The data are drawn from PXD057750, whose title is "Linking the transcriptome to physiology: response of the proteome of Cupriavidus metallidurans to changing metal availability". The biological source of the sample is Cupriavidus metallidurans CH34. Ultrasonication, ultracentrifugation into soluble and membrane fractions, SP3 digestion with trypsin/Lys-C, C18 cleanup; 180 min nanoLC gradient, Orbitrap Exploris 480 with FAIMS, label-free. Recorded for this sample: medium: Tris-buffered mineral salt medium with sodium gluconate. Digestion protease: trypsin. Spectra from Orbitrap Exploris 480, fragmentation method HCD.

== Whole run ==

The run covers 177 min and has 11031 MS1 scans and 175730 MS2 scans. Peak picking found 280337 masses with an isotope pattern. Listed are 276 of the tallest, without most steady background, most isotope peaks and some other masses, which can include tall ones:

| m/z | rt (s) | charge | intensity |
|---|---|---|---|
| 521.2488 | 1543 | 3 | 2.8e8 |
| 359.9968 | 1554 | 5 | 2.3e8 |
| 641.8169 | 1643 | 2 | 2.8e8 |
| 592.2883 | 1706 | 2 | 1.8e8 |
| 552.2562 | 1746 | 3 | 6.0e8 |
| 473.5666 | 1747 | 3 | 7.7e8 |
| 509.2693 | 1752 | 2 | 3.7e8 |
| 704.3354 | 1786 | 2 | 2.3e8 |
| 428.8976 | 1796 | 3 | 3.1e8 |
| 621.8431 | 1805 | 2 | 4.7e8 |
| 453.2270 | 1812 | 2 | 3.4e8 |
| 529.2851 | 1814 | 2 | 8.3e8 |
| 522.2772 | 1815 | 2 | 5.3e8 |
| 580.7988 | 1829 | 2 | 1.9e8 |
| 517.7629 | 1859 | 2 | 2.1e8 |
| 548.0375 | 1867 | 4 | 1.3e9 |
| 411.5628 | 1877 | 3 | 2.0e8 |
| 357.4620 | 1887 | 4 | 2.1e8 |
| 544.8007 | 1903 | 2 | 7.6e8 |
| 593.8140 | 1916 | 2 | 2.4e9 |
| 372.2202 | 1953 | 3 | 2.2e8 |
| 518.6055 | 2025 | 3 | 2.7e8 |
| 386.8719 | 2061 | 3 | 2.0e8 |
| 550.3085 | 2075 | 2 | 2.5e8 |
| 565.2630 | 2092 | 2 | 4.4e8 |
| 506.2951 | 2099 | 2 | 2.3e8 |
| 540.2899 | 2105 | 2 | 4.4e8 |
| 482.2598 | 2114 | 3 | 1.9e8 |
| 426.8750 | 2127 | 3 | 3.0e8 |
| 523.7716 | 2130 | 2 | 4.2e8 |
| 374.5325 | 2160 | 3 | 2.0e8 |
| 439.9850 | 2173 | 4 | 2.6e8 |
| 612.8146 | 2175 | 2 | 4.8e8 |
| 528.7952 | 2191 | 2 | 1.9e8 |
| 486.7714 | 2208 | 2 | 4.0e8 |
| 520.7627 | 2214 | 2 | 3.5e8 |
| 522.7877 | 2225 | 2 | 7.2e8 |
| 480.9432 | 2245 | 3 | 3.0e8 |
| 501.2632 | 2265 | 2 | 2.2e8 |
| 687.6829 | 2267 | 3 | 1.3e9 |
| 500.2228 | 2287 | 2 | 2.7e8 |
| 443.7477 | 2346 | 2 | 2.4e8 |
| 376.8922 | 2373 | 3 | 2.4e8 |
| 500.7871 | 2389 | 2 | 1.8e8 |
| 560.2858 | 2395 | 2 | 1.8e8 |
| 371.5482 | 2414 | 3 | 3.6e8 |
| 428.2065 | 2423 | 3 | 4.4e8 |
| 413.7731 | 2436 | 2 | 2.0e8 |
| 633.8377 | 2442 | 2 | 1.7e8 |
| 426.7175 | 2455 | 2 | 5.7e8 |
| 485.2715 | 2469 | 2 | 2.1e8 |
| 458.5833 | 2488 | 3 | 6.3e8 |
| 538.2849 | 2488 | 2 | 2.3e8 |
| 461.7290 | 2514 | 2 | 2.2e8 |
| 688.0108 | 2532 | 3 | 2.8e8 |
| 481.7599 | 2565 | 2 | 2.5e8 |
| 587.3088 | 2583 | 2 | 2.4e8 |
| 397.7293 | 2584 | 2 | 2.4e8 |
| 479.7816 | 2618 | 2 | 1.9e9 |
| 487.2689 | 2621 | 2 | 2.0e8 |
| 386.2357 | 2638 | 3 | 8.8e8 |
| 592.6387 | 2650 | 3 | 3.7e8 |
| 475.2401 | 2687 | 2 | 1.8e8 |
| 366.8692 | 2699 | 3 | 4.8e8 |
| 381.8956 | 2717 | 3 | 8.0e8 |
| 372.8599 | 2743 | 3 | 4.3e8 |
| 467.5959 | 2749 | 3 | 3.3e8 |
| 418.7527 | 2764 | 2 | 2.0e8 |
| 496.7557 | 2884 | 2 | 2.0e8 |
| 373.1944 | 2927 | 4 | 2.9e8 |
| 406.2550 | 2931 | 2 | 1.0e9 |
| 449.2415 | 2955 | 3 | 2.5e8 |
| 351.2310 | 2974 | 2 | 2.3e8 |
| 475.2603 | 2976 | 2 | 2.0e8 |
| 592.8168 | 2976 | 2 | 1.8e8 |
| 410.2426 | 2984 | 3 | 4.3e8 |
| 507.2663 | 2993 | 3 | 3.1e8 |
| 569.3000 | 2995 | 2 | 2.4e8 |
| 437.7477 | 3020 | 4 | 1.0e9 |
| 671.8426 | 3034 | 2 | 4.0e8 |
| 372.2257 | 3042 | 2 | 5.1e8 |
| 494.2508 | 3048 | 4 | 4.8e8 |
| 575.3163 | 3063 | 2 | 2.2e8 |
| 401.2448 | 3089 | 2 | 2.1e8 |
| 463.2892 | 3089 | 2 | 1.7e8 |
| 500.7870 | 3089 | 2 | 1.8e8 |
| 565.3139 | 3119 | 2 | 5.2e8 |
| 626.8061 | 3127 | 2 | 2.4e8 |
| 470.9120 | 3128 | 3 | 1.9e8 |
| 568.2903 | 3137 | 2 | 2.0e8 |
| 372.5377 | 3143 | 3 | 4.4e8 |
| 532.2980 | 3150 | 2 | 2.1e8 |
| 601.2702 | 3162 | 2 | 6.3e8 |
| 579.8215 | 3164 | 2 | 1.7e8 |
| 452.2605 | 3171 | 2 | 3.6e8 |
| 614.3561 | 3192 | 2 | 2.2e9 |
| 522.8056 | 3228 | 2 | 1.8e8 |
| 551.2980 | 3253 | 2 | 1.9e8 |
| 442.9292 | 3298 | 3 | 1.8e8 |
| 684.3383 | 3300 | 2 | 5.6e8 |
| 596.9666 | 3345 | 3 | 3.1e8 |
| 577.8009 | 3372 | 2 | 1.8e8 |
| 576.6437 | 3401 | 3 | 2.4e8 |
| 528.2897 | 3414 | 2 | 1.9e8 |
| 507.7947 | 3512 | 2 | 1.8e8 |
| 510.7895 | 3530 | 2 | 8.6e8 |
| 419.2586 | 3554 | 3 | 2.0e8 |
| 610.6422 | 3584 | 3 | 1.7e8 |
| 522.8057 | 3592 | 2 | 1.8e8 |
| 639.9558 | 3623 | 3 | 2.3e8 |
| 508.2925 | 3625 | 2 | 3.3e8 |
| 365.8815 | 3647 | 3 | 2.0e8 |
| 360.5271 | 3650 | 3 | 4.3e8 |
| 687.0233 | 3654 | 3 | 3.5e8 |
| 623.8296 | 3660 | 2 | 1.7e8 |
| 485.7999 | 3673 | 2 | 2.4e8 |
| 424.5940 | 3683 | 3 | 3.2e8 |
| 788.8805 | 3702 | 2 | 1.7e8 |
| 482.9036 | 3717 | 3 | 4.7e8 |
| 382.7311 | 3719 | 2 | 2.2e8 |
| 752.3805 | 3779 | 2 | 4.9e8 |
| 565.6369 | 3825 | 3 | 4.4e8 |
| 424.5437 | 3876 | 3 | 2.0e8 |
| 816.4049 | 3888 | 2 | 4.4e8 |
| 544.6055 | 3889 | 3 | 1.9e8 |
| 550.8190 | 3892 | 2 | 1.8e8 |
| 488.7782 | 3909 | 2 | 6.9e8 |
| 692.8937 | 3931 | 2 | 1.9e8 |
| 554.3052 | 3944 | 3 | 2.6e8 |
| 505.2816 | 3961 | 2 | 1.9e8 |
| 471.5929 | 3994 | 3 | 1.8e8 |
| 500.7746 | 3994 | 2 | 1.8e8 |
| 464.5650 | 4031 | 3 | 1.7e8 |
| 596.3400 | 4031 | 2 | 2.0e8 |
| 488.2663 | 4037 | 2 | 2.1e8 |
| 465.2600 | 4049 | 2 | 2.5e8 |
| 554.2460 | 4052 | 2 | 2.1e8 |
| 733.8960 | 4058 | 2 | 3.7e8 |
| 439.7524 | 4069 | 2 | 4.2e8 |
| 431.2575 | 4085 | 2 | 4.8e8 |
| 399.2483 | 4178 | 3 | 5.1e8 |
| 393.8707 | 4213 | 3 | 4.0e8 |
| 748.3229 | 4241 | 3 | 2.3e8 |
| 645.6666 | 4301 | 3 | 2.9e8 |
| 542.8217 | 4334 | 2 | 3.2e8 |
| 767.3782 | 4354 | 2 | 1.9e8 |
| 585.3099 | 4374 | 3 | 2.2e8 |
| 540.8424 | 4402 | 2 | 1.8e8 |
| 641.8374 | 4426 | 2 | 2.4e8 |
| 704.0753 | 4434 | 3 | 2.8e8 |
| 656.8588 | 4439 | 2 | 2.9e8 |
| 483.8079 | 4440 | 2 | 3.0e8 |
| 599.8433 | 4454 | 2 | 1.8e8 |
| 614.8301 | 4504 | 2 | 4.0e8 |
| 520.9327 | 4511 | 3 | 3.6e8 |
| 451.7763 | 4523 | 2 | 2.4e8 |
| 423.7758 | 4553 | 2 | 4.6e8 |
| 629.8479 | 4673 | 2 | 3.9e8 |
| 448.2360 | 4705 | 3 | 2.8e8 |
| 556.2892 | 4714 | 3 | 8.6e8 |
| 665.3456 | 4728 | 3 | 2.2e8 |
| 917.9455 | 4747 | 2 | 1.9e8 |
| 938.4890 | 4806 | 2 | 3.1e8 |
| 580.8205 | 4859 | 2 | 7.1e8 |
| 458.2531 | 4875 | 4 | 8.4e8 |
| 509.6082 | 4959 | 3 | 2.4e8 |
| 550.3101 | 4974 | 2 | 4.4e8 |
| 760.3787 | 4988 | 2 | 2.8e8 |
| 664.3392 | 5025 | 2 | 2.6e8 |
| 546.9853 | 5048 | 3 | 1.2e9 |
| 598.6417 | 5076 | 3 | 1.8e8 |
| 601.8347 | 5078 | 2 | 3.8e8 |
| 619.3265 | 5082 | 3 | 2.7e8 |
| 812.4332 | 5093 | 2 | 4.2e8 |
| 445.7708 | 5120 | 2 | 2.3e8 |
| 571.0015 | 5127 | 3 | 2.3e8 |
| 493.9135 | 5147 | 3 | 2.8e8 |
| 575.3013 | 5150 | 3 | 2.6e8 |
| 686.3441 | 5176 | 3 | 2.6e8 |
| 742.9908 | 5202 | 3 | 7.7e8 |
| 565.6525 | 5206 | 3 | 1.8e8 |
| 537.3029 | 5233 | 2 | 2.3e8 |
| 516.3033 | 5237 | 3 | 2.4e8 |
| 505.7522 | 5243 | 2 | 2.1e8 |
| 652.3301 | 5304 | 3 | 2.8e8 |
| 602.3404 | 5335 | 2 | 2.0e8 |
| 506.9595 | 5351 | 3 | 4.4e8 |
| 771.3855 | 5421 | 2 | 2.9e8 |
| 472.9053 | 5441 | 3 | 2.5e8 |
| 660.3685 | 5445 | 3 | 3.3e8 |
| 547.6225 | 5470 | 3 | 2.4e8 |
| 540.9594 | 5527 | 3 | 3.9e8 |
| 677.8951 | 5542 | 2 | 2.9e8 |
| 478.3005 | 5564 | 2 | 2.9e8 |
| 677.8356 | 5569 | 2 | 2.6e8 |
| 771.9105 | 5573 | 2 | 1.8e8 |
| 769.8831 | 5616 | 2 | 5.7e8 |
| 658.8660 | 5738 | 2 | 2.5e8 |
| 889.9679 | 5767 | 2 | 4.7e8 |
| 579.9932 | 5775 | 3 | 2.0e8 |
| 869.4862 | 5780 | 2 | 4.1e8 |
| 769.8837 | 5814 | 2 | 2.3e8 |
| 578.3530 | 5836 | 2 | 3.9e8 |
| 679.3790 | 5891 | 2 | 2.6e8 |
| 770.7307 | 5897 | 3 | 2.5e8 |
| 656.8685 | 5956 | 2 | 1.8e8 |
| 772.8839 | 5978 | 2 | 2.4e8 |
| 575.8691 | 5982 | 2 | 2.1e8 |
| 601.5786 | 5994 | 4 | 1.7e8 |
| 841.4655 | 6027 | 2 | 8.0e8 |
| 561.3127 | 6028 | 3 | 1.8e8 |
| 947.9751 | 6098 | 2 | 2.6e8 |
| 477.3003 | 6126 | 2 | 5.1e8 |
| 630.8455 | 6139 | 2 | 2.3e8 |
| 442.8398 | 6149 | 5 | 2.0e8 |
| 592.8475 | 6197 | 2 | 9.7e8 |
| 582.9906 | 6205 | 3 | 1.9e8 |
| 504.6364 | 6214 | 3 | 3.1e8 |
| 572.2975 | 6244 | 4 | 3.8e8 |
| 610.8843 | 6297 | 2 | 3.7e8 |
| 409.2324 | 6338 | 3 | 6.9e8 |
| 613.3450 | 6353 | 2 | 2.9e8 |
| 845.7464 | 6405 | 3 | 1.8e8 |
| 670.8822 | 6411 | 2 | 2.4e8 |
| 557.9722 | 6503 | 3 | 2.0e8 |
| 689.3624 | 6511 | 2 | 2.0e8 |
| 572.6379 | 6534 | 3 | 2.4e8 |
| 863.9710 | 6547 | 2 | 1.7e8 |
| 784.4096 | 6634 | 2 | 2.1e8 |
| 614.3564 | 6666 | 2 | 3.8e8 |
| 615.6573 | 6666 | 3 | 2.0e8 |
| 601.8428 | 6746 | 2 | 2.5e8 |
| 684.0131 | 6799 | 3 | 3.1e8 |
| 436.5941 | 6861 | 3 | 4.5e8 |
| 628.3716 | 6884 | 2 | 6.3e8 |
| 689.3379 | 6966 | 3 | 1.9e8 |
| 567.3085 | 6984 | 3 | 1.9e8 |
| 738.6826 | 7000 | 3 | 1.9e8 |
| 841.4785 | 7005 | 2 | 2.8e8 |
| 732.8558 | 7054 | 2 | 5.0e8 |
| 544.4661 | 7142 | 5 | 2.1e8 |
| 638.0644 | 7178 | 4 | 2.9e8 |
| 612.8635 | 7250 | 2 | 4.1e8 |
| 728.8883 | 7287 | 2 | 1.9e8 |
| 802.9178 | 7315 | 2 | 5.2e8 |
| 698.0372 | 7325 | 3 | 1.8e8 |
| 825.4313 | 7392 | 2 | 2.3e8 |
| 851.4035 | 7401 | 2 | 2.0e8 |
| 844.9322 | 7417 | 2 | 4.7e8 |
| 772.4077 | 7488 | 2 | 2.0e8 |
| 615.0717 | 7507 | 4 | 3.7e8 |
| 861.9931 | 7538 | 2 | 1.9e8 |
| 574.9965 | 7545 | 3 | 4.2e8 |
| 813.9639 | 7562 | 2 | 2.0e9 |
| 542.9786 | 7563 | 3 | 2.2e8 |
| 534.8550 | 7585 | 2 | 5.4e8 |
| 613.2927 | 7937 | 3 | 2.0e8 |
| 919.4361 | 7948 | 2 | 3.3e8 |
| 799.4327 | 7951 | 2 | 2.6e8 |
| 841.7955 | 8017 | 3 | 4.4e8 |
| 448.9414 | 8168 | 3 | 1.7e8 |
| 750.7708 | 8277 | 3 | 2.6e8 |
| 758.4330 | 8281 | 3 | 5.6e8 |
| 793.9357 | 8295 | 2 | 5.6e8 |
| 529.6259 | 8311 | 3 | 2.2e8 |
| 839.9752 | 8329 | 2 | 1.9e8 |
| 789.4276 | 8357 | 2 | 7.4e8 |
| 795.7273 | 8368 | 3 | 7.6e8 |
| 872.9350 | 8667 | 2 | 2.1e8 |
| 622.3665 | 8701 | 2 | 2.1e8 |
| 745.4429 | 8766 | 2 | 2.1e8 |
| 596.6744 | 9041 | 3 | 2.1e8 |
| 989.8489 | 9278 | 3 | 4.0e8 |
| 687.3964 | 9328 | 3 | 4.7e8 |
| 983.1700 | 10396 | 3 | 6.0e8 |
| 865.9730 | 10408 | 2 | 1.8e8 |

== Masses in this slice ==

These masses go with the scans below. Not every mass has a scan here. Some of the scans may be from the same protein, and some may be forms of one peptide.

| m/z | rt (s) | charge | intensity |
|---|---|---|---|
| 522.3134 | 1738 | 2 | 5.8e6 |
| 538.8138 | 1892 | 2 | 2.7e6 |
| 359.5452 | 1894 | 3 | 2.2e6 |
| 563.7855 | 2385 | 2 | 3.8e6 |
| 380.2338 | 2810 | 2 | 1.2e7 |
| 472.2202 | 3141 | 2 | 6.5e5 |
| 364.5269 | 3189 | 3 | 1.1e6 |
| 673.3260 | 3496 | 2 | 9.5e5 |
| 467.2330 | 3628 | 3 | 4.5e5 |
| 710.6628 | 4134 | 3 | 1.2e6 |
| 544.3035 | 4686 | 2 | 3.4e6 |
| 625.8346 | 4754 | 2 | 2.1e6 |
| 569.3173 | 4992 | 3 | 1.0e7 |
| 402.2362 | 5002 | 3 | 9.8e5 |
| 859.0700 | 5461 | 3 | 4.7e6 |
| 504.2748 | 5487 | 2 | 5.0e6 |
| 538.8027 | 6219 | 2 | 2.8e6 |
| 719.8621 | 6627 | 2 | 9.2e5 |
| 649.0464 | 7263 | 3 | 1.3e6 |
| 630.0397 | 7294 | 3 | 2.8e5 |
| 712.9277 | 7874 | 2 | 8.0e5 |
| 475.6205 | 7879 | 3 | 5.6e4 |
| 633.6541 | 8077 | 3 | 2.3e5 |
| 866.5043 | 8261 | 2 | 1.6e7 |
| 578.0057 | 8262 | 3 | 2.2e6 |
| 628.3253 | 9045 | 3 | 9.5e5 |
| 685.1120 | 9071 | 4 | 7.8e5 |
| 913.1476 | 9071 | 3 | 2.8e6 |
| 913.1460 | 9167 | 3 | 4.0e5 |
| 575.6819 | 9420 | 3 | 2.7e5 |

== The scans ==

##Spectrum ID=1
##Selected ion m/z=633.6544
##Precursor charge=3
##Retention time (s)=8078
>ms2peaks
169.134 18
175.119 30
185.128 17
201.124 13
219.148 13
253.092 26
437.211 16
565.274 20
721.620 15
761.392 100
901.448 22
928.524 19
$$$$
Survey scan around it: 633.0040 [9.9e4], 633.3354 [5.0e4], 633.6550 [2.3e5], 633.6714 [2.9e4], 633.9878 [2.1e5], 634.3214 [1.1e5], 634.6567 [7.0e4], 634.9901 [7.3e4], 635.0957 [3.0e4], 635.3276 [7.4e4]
Peak annotations:
mz,ion
175.119,y(1)
185.128,internal AI
201.124,b(2)
437.211,y(3)
565.274,y(4)
761.392,y(6)
901.448,y(8)-CH4SO
Best match: VTLMSAIAFGM[+15.9949]PVQFDR, probability 50%; else VTLM[+15.9949]SAIAFGMPVQFDR, probability 40%
The doubt is over which residue is modified.

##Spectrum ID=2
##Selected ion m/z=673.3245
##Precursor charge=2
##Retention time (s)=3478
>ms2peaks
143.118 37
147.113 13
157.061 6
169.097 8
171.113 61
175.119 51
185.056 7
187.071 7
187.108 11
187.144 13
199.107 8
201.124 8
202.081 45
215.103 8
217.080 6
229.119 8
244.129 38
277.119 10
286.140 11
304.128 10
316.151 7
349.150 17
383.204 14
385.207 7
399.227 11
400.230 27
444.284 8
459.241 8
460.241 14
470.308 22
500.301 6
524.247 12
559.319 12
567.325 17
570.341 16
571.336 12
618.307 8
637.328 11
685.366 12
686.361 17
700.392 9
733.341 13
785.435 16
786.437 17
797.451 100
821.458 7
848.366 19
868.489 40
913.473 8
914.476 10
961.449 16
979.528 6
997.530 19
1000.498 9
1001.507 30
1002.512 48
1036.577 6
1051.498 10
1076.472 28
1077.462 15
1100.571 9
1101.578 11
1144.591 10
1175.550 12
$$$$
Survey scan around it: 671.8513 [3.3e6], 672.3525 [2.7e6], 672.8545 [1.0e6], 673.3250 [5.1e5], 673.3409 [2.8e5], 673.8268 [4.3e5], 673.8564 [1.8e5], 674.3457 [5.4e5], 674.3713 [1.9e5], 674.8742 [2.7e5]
Peak annotations:
mz,ion
143.118,a(2)
147.113,y(1)
171.113,b(2)
385.207,b(4)
618.307,y(5)
733.341,y(6)
848.366,y(7)
961.449,y(8)
1076.472,y(9)
1175.550,y(10)
Best match: VAVDLDDDDQIK, probability 99%

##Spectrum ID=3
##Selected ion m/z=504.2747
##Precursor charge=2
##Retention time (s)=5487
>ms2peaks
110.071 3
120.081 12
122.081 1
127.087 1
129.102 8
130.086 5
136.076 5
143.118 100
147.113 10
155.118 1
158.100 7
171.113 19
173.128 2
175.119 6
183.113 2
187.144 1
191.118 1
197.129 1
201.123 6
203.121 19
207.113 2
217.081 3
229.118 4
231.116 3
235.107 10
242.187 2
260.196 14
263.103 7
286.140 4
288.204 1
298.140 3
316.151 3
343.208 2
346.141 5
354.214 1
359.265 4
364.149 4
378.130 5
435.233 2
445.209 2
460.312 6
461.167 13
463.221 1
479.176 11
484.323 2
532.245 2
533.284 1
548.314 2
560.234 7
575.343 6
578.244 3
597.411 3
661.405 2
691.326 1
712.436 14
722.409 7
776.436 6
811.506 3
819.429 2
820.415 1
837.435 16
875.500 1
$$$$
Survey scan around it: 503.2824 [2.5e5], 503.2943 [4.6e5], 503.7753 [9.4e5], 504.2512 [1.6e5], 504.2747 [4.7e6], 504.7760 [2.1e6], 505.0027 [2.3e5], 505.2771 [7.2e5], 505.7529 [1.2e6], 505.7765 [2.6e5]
Peak annotations:
mz,ion
120.081,imm. F
129.102,y(1)-H2O
130.086,y(1)-NH3
143.118,a(2)
147.113,y(1)
171.113,b(2)
173.128,internal TV-CO
183.113,internal TV-H2O
201.123,internal TV
217.081,internal DT
229.118,internal LD
235.107,internal DF-CO
242.187,y(2)-H2O
260.196,y(2)
263.103,internal DF
286.140,b(3)
298.140,internal DTV-H2O
316.151,internal DTV
346.141,internal FDT-H2O
359.265,y(3)
364.149,internal FDT
378.130,internal DFD
460.312,y(4)
463.221,internal FDTV
479.176,internal DFDT
575.343,y(5)
722.409,y(6)
819.429,y(7)-H2O
820.415,y(7)-NH3
837.435,y(7)
Best match: GLDFDTVLK, probability 99%

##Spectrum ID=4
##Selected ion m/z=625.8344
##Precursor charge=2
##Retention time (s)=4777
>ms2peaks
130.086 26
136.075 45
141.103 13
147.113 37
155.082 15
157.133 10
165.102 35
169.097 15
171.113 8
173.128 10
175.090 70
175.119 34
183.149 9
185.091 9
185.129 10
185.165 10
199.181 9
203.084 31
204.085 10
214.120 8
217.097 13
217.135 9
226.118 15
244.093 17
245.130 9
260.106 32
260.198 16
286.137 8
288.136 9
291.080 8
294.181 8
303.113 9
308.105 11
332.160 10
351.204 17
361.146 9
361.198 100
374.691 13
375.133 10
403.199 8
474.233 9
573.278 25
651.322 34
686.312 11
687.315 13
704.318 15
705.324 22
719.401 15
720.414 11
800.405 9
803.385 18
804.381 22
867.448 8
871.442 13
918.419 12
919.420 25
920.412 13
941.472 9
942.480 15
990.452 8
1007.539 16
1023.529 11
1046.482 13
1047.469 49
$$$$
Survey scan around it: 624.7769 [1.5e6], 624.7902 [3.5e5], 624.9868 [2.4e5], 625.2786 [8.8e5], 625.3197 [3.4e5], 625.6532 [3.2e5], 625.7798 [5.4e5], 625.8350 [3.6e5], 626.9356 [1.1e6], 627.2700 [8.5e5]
Peak annotations:
mz,ion
130.086,y(1)-NH3
147.113,y(1)
226.118,b(2)-H2O
260.198,y(2)
1007.539,y(9)
Best match: DKGLDFDTVLK, probability 50%
Probable co-eluting peptide: AMGADVMPDWR, 2+, precursor 624.78. Ions: y(1) 175.119, b(2) 203.084, b(3) 260.106, y(2) 361.198, y(4) 573.278, y(5) 704.318, y(6) 803.385, y(7) 918.419

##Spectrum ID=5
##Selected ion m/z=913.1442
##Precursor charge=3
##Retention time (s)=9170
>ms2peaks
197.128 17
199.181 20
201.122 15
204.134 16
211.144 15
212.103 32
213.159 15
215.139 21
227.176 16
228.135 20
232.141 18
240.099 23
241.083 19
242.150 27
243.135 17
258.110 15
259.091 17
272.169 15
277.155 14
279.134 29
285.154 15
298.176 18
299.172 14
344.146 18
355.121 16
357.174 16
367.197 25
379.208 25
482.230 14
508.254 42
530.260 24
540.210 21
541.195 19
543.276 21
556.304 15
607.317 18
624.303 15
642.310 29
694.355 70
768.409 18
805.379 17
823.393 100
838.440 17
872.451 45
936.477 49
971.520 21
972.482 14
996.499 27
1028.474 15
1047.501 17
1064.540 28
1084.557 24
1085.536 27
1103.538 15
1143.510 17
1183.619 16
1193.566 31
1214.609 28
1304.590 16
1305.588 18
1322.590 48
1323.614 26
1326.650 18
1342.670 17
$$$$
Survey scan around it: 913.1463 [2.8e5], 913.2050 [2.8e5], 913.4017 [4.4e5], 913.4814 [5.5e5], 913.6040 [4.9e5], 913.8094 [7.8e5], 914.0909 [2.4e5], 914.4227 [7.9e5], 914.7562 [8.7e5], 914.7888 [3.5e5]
Peak annotations:
mz,ion
199.181,a(2)
204.134,y(2)
227.176,b(2)
367.197,y(3)
530.260,y(4)
872.451,y(8)
971.520,y(9)
1084.557,b(11)
1183.619,b(12)
1214.609,y(12)
1342.670,y(13)
Best match: LIANVEGAMNAVLVQGDAVGATLYYGK, probability 90%
Probable co-eluting peptide: EQNADIQLDDYIEEQIESVEFGR, 3+, precursor 914.09. Ions: y(2) 232.141, b(2) 258.110, y(3) 379.208, y(4) 508.254, y(5) 607.317, y(6) 694.355, y(7) 823.393, y(8) 936.477, y(9) 1064.540

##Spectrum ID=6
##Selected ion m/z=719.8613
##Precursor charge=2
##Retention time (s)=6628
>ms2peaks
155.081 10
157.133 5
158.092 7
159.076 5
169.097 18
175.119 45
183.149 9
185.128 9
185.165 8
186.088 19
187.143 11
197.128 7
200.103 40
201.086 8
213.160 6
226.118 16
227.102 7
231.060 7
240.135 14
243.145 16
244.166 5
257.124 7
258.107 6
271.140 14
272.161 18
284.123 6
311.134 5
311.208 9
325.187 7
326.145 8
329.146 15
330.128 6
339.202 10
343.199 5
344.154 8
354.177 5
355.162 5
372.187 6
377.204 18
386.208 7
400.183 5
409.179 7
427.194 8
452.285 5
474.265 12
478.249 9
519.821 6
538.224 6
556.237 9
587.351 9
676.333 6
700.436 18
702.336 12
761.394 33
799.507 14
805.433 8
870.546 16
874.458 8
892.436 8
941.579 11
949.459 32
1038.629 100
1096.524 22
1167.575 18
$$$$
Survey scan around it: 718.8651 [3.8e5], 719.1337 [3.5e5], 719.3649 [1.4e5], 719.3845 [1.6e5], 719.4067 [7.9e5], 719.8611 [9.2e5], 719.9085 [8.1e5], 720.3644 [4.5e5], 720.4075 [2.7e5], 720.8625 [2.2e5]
Peak annotations:
mz,ion
158.092,y(1)-NH3
159.076,b(2)
175.119,y(1)
244.166,a(3)
272.161,b(3)
325.187,b(4)-H2O
343.199,b(4)
761.394,y(6)
874.458,b(9)
892.436,y(7)
949.459,y(8)
1096.524,y(9)
1167.575,y(10)
Best match: SAIAFGMPVQFDR, probability 99%

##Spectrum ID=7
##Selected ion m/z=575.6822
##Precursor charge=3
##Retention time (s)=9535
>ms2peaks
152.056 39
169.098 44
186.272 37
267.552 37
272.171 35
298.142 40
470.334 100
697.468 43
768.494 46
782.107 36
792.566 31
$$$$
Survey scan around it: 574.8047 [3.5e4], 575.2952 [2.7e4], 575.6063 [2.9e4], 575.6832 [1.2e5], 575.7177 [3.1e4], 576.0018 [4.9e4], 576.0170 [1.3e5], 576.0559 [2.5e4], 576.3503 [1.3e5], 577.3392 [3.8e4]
Peak annotations:
mz,ion
470.334,y(4)
697.468,y(7)
768.494,y(8)
Best match: GVIVAFEAAVAGGIPIIK, probability 60%

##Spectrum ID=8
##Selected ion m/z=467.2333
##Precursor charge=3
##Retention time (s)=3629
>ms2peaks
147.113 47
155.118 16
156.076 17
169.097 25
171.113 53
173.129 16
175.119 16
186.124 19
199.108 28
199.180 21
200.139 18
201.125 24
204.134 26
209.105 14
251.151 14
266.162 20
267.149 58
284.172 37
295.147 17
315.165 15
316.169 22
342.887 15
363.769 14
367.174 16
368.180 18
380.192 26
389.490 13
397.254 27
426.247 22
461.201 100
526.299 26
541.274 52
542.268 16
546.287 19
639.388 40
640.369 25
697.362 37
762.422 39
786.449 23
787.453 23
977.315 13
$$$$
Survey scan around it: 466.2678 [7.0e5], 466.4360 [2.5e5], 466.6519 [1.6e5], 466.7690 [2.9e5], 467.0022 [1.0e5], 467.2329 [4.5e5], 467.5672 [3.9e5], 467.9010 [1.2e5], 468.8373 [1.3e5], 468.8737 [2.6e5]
Peak annotations:
mz,ion
147.113,y(1)
171.113,a(2)
199.108,b(2)
266.162,y(2)-H2O
267.149,y(2)-NH3
284.172,y(2)
426.247,y(4)
461.201,b(4)
541.274,y(5)
697.362,y(7)
Best match: PTFDIEGVDAAHK, probability 99%

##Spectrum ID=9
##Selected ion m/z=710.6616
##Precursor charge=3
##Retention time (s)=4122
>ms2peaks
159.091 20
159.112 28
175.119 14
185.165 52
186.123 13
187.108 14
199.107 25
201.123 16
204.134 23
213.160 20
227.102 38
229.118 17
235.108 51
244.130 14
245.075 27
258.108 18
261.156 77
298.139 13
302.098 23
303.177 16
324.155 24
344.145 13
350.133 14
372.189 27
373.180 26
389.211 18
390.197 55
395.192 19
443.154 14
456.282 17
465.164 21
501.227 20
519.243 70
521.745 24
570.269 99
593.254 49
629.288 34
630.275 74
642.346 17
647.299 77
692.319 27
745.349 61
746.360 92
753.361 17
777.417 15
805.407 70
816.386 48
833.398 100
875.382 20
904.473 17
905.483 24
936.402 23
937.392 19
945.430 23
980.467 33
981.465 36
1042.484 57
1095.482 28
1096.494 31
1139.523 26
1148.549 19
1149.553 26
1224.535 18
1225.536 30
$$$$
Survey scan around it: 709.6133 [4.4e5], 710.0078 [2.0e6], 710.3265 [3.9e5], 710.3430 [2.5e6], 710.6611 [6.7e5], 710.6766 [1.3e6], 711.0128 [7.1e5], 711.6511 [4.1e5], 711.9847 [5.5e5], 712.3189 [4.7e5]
Peak annotations:
mz,ion
175.119,y(1)
298.139,internal PEA
303.177,y(2)
324.155,internal PEP
373.180,y(6)^2
395.192,internal PPEA
519.243,y(4)
521.745,y(9)^2
570.269,y(10)^2
630.275,y(5)-H2O
745.349,y(6)
816.386,y(7)
875.382,y(16)-H2O^2
945.430,y(8)
1042.484,y(9)
1139.523,y(10)
Best match: LTFSEADPEPPEAPESEQR as its M+1 isotope, probability 90%

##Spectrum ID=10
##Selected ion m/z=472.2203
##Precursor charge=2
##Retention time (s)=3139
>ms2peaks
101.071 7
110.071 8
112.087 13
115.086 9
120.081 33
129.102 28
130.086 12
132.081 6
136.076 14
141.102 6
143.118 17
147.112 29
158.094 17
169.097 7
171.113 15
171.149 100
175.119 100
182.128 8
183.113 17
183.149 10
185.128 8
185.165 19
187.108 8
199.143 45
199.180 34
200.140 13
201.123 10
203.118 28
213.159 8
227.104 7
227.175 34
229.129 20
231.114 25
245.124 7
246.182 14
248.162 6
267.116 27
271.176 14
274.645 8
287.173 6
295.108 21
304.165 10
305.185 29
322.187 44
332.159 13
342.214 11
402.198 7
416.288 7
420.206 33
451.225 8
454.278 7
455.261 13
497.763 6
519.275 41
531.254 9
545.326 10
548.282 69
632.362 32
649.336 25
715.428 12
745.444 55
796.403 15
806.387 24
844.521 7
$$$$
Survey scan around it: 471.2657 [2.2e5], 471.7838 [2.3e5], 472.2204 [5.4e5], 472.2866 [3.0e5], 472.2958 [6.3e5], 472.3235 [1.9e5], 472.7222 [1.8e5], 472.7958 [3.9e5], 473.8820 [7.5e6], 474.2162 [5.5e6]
Peak annotations:
mz,ion
112.087,imm. R-NH3
120.081,imm. F
158.094,y(1)-NH3
175.119,y(1)
231.114,b(2)-CH4SO
267.116,a(2)
274.645,y(4)^2
295.108,b(2)
322.187,y(2)
332.159,b(3)-CH4SO
451.225,y(3)
531.254,y(4)-NH3
548.282,y(4)
649.336,y(5)
796.403,y(6)
Best match: M[+15.9949]FTPEFR, probability 99%

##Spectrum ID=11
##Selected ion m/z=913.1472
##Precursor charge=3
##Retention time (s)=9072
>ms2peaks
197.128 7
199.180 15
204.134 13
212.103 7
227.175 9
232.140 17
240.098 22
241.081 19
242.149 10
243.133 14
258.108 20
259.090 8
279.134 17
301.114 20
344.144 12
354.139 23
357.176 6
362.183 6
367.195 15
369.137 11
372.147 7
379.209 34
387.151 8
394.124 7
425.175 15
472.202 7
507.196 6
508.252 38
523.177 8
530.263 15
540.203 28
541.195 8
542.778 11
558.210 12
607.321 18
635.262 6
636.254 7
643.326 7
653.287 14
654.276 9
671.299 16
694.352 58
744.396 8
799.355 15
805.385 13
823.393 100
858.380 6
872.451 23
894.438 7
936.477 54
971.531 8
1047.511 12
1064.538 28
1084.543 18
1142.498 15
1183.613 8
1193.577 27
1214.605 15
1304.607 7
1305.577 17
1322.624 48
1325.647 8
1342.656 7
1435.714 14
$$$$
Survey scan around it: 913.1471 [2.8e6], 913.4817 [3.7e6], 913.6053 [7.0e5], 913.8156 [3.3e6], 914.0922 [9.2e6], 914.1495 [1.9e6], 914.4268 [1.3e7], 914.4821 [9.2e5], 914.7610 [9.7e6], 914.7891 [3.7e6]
Same precursor as scan 5, but 2 min earlier. Recurring here: that scan's b(12), y(2), y(3), y(4), y(8), y(9), y(12) and y(13).
Peak annotations:
mz,ion
199.180,a(2)
204.134,y(2)
227.175,b(2)
367.195,y(3)
530.263,y(4)
744.396,y(6)
872.451,y(8)
971.531,y(9)
1084.543,b(11)
1183.613,b(12)
1214.605,y(12)
1325.647,y(13)-NH3
1342.656,y(13)
Best match: LIANVEGAMNAVLVQGDAVGATLYYGK, probability 90%
Probable co-eluting peptide: EQNADIQLDDYIEEQIESVEFGR, 3+, precursor 914.09. Ions: y(2) 232.140, b(2) 258.108, y(3) 379.209, y(4) 508.252, y(5) 607.321, b(6) 671.299, y(6) 694.352, b(7) 799.355, y(7) 823.393, y(8) 936.477, y(9) 1064.538, b(10) 1142.498, y(10) 1193.577, y(11) 1322.624, y(12) 1435.714

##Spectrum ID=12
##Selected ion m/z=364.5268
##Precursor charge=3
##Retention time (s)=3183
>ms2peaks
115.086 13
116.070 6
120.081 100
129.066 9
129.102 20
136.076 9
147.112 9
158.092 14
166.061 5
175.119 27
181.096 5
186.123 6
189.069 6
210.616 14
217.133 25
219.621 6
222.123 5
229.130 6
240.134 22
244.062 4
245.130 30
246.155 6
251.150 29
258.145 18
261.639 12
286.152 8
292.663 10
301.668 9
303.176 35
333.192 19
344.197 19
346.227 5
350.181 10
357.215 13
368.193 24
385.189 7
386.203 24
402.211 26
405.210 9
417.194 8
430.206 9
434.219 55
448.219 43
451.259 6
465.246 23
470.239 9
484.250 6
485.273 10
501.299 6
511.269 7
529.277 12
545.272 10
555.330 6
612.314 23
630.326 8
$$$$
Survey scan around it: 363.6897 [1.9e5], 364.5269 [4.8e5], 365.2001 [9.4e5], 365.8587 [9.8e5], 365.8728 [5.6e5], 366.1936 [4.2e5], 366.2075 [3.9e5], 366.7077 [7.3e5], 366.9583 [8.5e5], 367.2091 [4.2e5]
Peak annotations:
mz,ion
120.081,imm. F
129.066,internal GA
158.092,y(1)-NH3
175.119,y(1)
186.123,b(2)
189.069,internal MG
229.130,y(2)-NH3
245.130,internal LM
246.155,y(2)
286.152,y(3)-NH3
303.176,y(3)
333.192,b(3)
386.203,b(7)-H2O^2
417.194,y(4)-NH3
430.206,b(4)-H2O
434.219,y(4)
448.219,b(4)
545.272,b(5)
Best match: KGFDPLMGAR, probability 99%

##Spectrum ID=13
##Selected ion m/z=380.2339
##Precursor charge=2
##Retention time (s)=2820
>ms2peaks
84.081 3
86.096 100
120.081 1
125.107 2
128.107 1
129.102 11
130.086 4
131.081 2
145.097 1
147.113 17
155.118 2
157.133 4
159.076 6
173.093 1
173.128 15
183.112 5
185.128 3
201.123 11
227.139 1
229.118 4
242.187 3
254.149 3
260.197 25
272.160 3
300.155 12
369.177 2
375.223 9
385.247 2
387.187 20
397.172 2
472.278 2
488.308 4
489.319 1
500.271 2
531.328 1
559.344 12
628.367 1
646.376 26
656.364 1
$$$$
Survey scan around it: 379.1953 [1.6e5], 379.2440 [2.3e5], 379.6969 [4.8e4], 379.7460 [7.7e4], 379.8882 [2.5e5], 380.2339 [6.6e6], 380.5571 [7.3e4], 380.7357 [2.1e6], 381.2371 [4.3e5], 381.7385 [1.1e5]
Peak annotations:
mz,ion
84.081,imm. K-NH3
86.096,imm. L/I
129.102,y(1)-H2O
130.086,y(1)-NH3
131.081,internal SA-CO
147.113,y(1)
157.133,internal AI-CO
159.076,internal SA
173.128,a(2)
183.112,b(2)-H2O
185.128,internal AI
201.123,b(2)
229.118,internal ID
242.187,y(2)-H2O
254.149,b(3)-H2O
260.197,y(2)
272.160,b(3)
300.155,internal AID
375.223,y(3)
385.247,b(4)
387.187,internal SAID
472.278,a(5)
488.308,y(4)
500.271,b(5)
559.344,y(5)
628.367,y(6)-H2O
646.376,y(6)
Best match: LSAIDIK, probability 99%

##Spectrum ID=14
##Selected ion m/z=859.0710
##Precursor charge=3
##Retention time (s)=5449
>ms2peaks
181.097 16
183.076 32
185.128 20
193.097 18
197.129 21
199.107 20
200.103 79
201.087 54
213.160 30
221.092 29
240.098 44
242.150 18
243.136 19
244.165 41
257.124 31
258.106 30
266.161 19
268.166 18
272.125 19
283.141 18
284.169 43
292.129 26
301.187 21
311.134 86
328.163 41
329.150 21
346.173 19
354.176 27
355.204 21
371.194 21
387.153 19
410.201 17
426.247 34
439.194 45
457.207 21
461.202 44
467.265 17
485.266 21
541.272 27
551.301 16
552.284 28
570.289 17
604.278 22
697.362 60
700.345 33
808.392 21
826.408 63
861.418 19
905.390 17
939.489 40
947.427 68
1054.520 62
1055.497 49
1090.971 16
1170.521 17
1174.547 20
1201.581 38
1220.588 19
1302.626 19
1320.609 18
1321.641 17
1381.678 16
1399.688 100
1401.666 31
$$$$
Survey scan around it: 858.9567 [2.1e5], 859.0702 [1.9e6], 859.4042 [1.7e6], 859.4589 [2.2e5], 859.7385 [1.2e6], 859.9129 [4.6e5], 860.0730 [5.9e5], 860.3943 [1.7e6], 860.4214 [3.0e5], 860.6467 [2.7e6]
Relative to scan 8, this peptide measures about 1175.51 Da heavier. The peaks in common include that scan's y(2), y(4), y(5) and y(7).
Peak annotations:
mz,ion
181.097,internal PT-H2O
183.076,b(2)-H2O
193.097,internal GY-CO
199.107,internal PT
200.103,internal AQ
201.087,b(2)
221.092,internal GY
242.150,internal QL
243.136,internal IE
257.124,internal QQ
258.106,internal DAA
266.161,y(2)-H2O
272.125,internal AEA
284.169,y(2)
292.129,internal GYA
311.134,b(3)-H2O
328.163,internal AQQ
329.150,b(3)
355.204,y(3)
387.153,internal AEAD
426.247,y(4)
439.194,b(4)-H2O
457.207,b(4)
461.202,internal DPTF
541.272,y(5)
552.284,b(5)-H2O
570.289,b(5)
697.362,y(7)
700.345,y(13)^2
808.392,y(8)-H2O
826.408,y(8)
861.418,b(8)
939.489,y(9)
1054.520,y(10)
1201.581,y(11)
1302.626,y(12)
1381.678,y(13)-H2O
1399.688,y(13)
Best match: EAQQLGYAEADPTFDIEGVDAAHK, probability 99%

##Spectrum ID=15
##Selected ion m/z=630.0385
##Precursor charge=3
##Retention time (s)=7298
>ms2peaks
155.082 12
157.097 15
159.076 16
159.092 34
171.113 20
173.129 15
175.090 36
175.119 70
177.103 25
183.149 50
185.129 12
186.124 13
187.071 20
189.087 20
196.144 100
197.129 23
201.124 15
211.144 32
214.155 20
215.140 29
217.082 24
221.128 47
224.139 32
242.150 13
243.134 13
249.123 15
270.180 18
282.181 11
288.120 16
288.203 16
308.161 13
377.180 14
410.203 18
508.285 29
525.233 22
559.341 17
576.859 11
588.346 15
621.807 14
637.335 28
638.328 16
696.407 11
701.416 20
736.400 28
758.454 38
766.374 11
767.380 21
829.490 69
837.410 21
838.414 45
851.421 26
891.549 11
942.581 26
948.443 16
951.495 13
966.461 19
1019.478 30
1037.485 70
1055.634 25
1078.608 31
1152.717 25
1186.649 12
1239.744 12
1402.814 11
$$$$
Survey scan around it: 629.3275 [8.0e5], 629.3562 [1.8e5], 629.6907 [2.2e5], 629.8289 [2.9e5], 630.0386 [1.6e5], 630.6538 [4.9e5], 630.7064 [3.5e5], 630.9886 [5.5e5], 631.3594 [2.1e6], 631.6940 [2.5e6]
Peak annotations: none made
Best match: no confident match

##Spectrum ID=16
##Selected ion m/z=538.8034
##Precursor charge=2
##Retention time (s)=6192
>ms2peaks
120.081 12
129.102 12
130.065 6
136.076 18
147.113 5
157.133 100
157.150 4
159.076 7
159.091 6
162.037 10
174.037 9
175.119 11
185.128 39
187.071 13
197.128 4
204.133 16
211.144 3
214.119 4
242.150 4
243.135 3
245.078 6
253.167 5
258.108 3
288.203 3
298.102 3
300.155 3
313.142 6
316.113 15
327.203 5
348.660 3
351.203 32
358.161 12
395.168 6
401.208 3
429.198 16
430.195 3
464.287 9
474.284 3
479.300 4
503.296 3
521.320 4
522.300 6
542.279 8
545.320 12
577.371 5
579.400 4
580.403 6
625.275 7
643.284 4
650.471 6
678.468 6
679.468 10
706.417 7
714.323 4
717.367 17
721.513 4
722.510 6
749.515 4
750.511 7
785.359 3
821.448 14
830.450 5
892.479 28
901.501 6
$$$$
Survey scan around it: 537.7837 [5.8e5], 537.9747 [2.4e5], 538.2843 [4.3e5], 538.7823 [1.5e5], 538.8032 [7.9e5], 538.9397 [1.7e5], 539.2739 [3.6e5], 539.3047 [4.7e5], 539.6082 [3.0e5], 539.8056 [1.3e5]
Peak annotations:
mz,ion
120.081,imm. F
129.102,y(1)-H2O
147.113,y(1)
157.133,a(2)
159.076,internal AD-CO
185.128,b(2)
187.071,internal AD
204.133,y(2)
243.135,internal EL
245.078,internal DE
298.102,internal ADE-H2O
300.155,internal LAD
316.113,internal ADE
351.203,y(3)
358.161,internal DEL
429.198,internal LADE
464.287,y(4)
577.371,y(5)
706.417,y(6)
821.448,y(7)
892.479,y(8)
Best match: ALADELLFGK, probability 99%

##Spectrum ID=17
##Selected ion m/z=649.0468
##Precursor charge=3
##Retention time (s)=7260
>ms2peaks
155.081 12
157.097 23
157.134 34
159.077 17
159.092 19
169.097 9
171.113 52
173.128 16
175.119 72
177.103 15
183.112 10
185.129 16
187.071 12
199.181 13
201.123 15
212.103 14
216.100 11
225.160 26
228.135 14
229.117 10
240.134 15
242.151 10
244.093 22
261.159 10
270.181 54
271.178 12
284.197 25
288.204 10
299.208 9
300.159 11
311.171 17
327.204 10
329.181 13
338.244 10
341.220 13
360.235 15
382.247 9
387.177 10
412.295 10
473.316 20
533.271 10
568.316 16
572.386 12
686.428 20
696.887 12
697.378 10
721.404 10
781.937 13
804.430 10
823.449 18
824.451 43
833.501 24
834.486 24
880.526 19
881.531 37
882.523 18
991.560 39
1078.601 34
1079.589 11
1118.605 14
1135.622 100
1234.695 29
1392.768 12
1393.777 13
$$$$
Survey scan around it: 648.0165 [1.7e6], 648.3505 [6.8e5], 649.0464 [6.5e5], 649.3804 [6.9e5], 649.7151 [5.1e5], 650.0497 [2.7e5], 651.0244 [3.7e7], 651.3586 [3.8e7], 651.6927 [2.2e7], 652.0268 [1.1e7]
Peak annotations:
mz,ion
157.097,b(2)
159.077,internal GT
171.113,internal GL
173.128,internal TV-CO
175.119,y(1)
183.112,internal TV-H2O
201.123,internal TV
228.135,internal GIG
270.181,b(3)
284.197,internal GLL
299.208,internal LK[+57.0215]
327.204,internal NVL
329.181,internal GIGT
341.220,internal GLLG
360.235,y(2)
473.316,y(3)
568.316,y(10)^2
572.386,y(4)
686.428,y(5)
696.887,y(13)^2
781.937,y(15)^2
833.501,y(6)
991.560,y(8)
1078.601,y(9)
1118.605,y(10)-NH3
1135.622,y(10)
1234.695,y(11)
1392.768,y(13)
1393.777,y(13) isotope
Best match: VGLLGIGTVGSGTFNVLK[+57.0215]R, probability 90%

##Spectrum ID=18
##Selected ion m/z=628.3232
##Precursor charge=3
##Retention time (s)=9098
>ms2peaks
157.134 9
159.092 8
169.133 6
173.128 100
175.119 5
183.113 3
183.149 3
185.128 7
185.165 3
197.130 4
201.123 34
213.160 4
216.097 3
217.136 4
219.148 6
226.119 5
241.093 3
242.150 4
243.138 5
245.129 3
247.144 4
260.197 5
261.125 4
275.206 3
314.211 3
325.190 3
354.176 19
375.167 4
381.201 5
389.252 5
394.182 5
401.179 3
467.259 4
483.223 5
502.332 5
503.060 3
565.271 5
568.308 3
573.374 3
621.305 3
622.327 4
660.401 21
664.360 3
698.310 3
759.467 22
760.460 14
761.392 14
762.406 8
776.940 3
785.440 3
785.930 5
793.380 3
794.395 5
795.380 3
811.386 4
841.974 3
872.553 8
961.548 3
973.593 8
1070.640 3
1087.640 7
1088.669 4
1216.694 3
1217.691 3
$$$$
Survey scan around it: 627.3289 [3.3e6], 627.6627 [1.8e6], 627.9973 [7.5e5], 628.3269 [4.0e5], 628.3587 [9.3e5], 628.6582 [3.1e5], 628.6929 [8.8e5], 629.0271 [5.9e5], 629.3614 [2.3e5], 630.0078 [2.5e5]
Peak annotations:
mz,ion
173.128,a(2)
175.119,y(1)
183.113,b(2)-H2O
201.123,b(2)
381.201,y(6)^2
565.271,y(4)
761.392,y(6)
Best match: VTLMSAIAFGMPVQFDR, probability 65%

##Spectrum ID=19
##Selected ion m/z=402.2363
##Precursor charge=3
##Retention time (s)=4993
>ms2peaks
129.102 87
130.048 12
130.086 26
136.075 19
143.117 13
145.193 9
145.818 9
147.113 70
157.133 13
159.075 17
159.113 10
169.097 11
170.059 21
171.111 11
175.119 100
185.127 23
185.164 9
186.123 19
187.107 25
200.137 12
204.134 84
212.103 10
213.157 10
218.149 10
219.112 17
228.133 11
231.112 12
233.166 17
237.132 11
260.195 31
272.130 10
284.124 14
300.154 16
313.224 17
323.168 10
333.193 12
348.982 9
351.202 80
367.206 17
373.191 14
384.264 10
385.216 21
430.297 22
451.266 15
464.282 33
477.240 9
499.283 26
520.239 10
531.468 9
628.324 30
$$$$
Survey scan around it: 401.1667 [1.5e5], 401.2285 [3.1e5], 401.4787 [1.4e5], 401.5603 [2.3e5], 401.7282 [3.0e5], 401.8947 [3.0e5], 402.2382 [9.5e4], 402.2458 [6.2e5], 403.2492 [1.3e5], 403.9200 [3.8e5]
Compared with scan 16, the neutral mass is about 128.09 Da heavier. Recurring here: that scan's y(1), y(2), y(3) and y(4). Shifted by that mass: scan 16's b(2) to 313.224 (b(3) here).
Peak annotations:
mz,ion
129.102,y(1)-H2O
130.086,y(1)-NH3
147.113,y(1)
186.123,y(2)-H2O
187.107,y(2)-NH3
200.137,b(2)
204.134,y(2)
300.154,internal LAD
313.224,b(3)
333.193,y(3)-H2O
351.202,y(3)
384.264,b(4)
464.282,y(4)
499.283,b(5)
628.324,b(6)
Best match: KALADELLFGK, probability 99%

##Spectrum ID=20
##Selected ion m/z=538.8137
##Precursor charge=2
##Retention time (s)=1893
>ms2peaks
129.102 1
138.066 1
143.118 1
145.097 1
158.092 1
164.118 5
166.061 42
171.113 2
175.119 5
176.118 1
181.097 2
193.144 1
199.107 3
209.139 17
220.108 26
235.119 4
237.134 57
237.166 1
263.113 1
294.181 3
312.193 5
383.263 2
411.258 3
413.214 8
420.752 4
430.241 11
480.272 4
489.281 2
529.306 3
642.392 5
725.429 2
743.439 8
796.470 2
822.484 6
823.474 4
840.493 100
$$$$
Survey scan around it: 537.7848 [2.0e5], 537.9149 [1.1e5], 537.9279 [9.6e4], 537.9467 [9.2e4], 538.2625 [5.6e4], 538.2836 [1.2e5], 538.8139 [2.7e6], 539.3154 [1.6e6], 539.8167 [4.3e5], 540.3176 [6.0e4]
Peak annotations:
mz,ion
158.092,y(1)-NH3
171.113,internal PT-CO
175.119,y(1)
181.097,internal PT-H2O
199.107,internal PT
209.139,a(2)
235.119,internal HP
237.134,b(2)
294.181,internal PTL-H2O
312.193,internal PTL
411.258,internal PTLV
413.214,y(4)-NH3
420.752,y(8)^2
430.241,y(4)
480.272,y(9)-H2O^2
489.281,y(9)^2
529.306,y(5)
642.392,y(6)
725.429,y(7)-H2O
743.439,y(7)
822.484,y(8)-H2O
823.474,y(8)-NH3
840.493,y(8)
Best match: VHPTLVPASR, probability 99%

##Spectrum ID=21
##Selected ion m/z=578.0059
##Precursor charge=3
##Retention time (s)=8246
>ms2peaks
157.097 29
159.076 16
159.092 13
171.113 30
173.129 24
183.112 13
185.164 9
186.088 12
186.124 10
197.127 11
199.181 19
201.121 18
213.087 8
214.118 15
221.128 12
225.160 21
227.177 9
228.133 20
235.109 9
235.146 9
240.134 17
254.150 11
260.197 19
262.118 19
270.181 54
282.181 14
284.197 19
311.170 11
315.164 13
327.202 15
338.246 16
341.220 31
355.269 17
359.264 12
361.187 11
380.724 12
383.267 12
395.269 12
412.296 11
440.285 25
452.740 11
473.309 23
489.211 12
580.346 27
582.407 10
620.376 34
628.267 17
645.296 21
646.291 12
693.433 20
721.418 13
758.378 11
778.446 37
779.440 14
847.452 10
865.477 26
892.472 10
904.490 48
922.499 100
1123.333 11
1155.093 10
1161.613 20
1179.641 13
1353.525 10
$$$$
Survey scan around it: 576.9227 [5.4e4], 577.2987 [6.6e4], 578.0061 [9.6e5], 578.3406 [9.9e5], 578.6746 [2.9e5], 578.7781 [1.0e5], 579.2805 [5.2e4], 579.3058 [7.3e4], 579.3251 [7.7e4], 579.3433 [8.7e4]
Relative to scan 17, the neutral mass is about 213.12 Da lighter. Recurring here: scan 17's b(2) and b(3). Moved by the same mass: scan 17's y(3) to 260.197 (y(2) here), y(4) to 359.264 (y(3) here), y(5) to 473.309 (y(4) here), y(6) to 620.376 (y(5) here), y(8) to 778.446 (y(7) here).
Peak annotations:
mz,ion
157.097,b(2)
159.076,internal GT
171.113,internal GL
173.129,internal TV-CO
183.112,internal TV-H2O
186.124,internal NV-CO
199.181,internal LL-CO
201.121,internal TV
214.118,internal NV
227.177,internal LL
228.133,internal GIG
260.197,y(2)
262.118,internal FN
270.181,b(3)
284.197,internal GLL
315.164,internal GTVG
327.202,internal NVL
341.220,internal GLLG
355.269,a(4)
359.264,y(3)
361.187,internal FNV
380.724,y(7)-H2O^2
383.267,b(4)
440.285,b(5)
473.309,y(4)
620.376,y(5)
693.433,b(8)-H2O
721.418,y(6)
778.446,y(7)
865.477,y(8)
904.490,y(9)-H2O
922.499,y(9)
1179.641,y(12)
Best match: VGLLGIGTVGSGTFNVLK, probability 99%

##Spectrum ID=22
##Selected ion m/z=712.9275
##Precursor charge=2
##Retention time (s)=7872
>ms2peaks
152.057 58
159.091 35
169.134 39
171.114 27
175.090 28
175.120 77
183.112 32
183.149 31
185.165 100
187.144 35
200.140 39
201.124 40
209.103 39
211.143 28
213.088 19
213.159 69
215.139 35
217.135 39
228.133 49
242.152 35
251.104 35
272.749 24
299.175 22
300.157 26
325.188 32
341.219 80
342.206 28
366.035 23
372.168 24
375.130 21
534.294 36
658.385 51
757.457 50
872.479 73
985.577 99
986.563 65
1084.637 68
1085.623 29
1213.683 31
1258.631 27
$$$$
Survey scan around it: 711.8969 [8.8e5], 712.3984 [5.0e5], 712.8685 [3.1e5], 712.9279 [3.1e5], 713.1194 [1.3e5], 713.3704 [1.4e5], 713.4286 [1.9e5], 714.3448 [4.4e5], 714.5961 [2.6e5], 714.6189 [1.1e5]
Peak annotations:
mz,ion
175.120,y(1)
185.165,a(2)
213.159,b(2)
341.219,b(3)
658.385,y(5)
757.457,y(6)
872.479,y(7)
985.577,y(8)
1084.637,y(9)
Best match: LVQVLDVEQILR, probability 99%

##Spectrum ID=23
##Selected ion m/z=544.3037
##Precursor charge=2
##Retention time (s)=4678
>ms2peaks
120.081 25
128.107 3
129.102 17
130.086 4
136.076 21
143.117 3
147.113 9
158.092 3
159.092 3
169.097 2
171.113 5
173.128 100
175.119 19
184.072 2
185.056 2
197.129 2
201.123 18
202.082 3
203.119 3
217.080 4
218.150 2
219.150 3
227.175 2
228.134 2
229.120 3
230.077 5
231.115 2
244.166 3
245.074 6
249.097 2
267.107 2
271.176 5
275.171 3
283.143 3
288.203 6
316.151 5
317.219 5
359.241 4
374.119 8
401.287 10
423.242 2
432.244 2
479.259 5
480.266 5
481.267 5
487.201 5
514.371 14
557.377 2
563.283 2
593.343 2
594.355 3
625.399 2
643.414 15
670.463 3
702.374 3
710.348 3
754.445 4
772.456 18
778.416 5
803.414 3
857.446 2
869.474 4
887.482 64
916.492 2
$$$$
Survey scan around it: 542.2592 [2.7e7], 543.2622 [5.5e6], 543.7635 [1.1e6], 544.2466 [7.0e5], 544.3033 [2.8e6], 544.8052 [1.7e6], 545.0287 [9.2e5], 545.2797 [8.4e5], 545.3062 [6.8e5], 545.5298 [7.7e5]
Peak annotations:
mz,ion
158.092,y(1)-NH3
173.128,a(2)
175.119,y(1)
201.123,b(2)
227.175,internal II
229.120,internal LD
271.176,y(2)-NH3
288.203,y(2)
316.151,b(3)
374.119,internal DEE
401.287,y(3)
487.201,internal LDEE
514.371,y(4)
625.399,y(5)-H2O
643.414,y(5)
754.445,y(6)-H2O
772.456,y(6)
869.474,y(7)-H2O
887.482,y(7)
Best match: SLDEEIILR, probability 99%

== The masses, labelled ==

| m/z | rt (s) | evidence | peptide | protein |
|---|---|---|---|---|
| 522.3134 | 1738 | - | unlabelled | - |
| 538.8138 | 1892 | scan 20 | VHPTLVPASR | thrA |
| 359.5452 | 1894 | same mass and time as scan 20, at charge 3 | VHPTLVPASR | thrA |
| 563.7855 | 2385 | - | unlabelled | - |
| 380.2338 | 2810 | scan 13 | LSAIDIK | thrA |
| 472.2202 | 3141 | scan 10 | M[+15.9949]FTPEFR | clpA |
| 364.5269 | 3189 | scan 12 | KGFDPLMGAR | clpA |
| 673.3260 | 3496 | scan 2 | VAVDLDDDDQIK | clpA |
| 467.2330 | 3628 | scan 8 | PTFDIEGVDAAHK | thrA |
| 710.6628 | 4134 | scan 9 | LTFSEADPEPPEAPESEQR as its M+1 isotope | clpA |
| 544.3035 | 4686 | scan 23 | SLDEEIILR | clpA |
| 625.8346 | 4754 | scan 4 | DKGLDFDTVLK (uncertain) | thrA, if the peptide is right |
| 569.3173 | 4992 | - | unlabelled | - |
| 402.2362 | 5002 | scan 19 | KALADELLFGK | clpA |
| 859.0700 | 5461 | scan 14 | EAQQLGYAEADPTFDIEGVDAAHK | thrA |
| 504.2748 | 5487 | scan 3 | GLDFDTVLK | thrA |
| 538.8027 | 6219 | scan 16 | ALADELLFGK | clpA |
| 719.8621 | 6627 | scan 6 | SAIAFGMPVQFDR | thrA |
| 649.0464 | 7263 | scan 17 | VGLLGIGTVGSGTFNVLK[+57.0215]R | thrA |
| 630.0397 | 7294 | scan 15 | unlabelled | - |
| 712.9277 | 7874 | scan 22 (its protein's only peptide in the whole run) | LVQVLDVEQILR | Response regulator receiver (CheY-like) involved in chemotaxis (Q1LDI1) (rests on one peptide) |
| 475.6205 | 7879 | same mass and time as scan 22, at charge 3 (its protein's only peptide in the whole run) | LVQVLDVEQILR | Response regulator receiver (CheY-like) involved in chemotaxis (Q1LDI1) (rests on one peptide) |
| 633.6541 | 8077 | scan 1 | VTLMSAIAFGM[+15.9949]PVQFDR (site uncertain) | thrA |
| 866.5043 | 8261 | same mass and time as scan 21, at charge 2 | VGLLGIGTVGSGTFNVLK | thrA |
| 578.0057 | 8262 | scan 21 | VGLLGIGTVGSGTFNVLK | thrA |
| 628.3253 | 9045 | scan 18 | VTLMSAIAFGMPVQFDR (uncertain) | thrA, if the peptide is right |
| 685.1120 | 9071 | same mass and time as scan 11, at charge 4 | LIANVEGAMNAVLVQGDAVGATLYYGK | thrA |
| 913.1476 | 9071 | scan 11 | LIANVEGAMNAVLVQGDAVGATLYYGK | thrA |
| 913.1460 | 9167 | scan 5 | LIANVEGAMNAVLVQGDAVGATLYYGK | thrA |
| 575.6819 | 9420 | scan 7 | GVIVAFEAAVAGGIPIIK (uncertain) | thrA, if the peptide is right |

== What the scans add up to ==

- Scans 1, 3, 5, 6, 8, 11, 13, 14, 17, 20 and 21: 10 peptides of Homoserine dehydrogenase (thrA, Q1LLY1). These scans cover residues 6-24, 173-222, 231-237 and 263-299 of its 436 residues. Scans 4, 7 and 18 may belong here too.
- Scans 2, 9, 10, 12, 16, 19 and 23: 7 peptides of ATPase and specificity subunit of ClpA-ClpP ATP-dependent serine protease, chaperone activity (clpA, Q1LJB1). These scans cover residues 636-642, 653-661, 694-703, 715-725 and 732-762 of its 765 residues.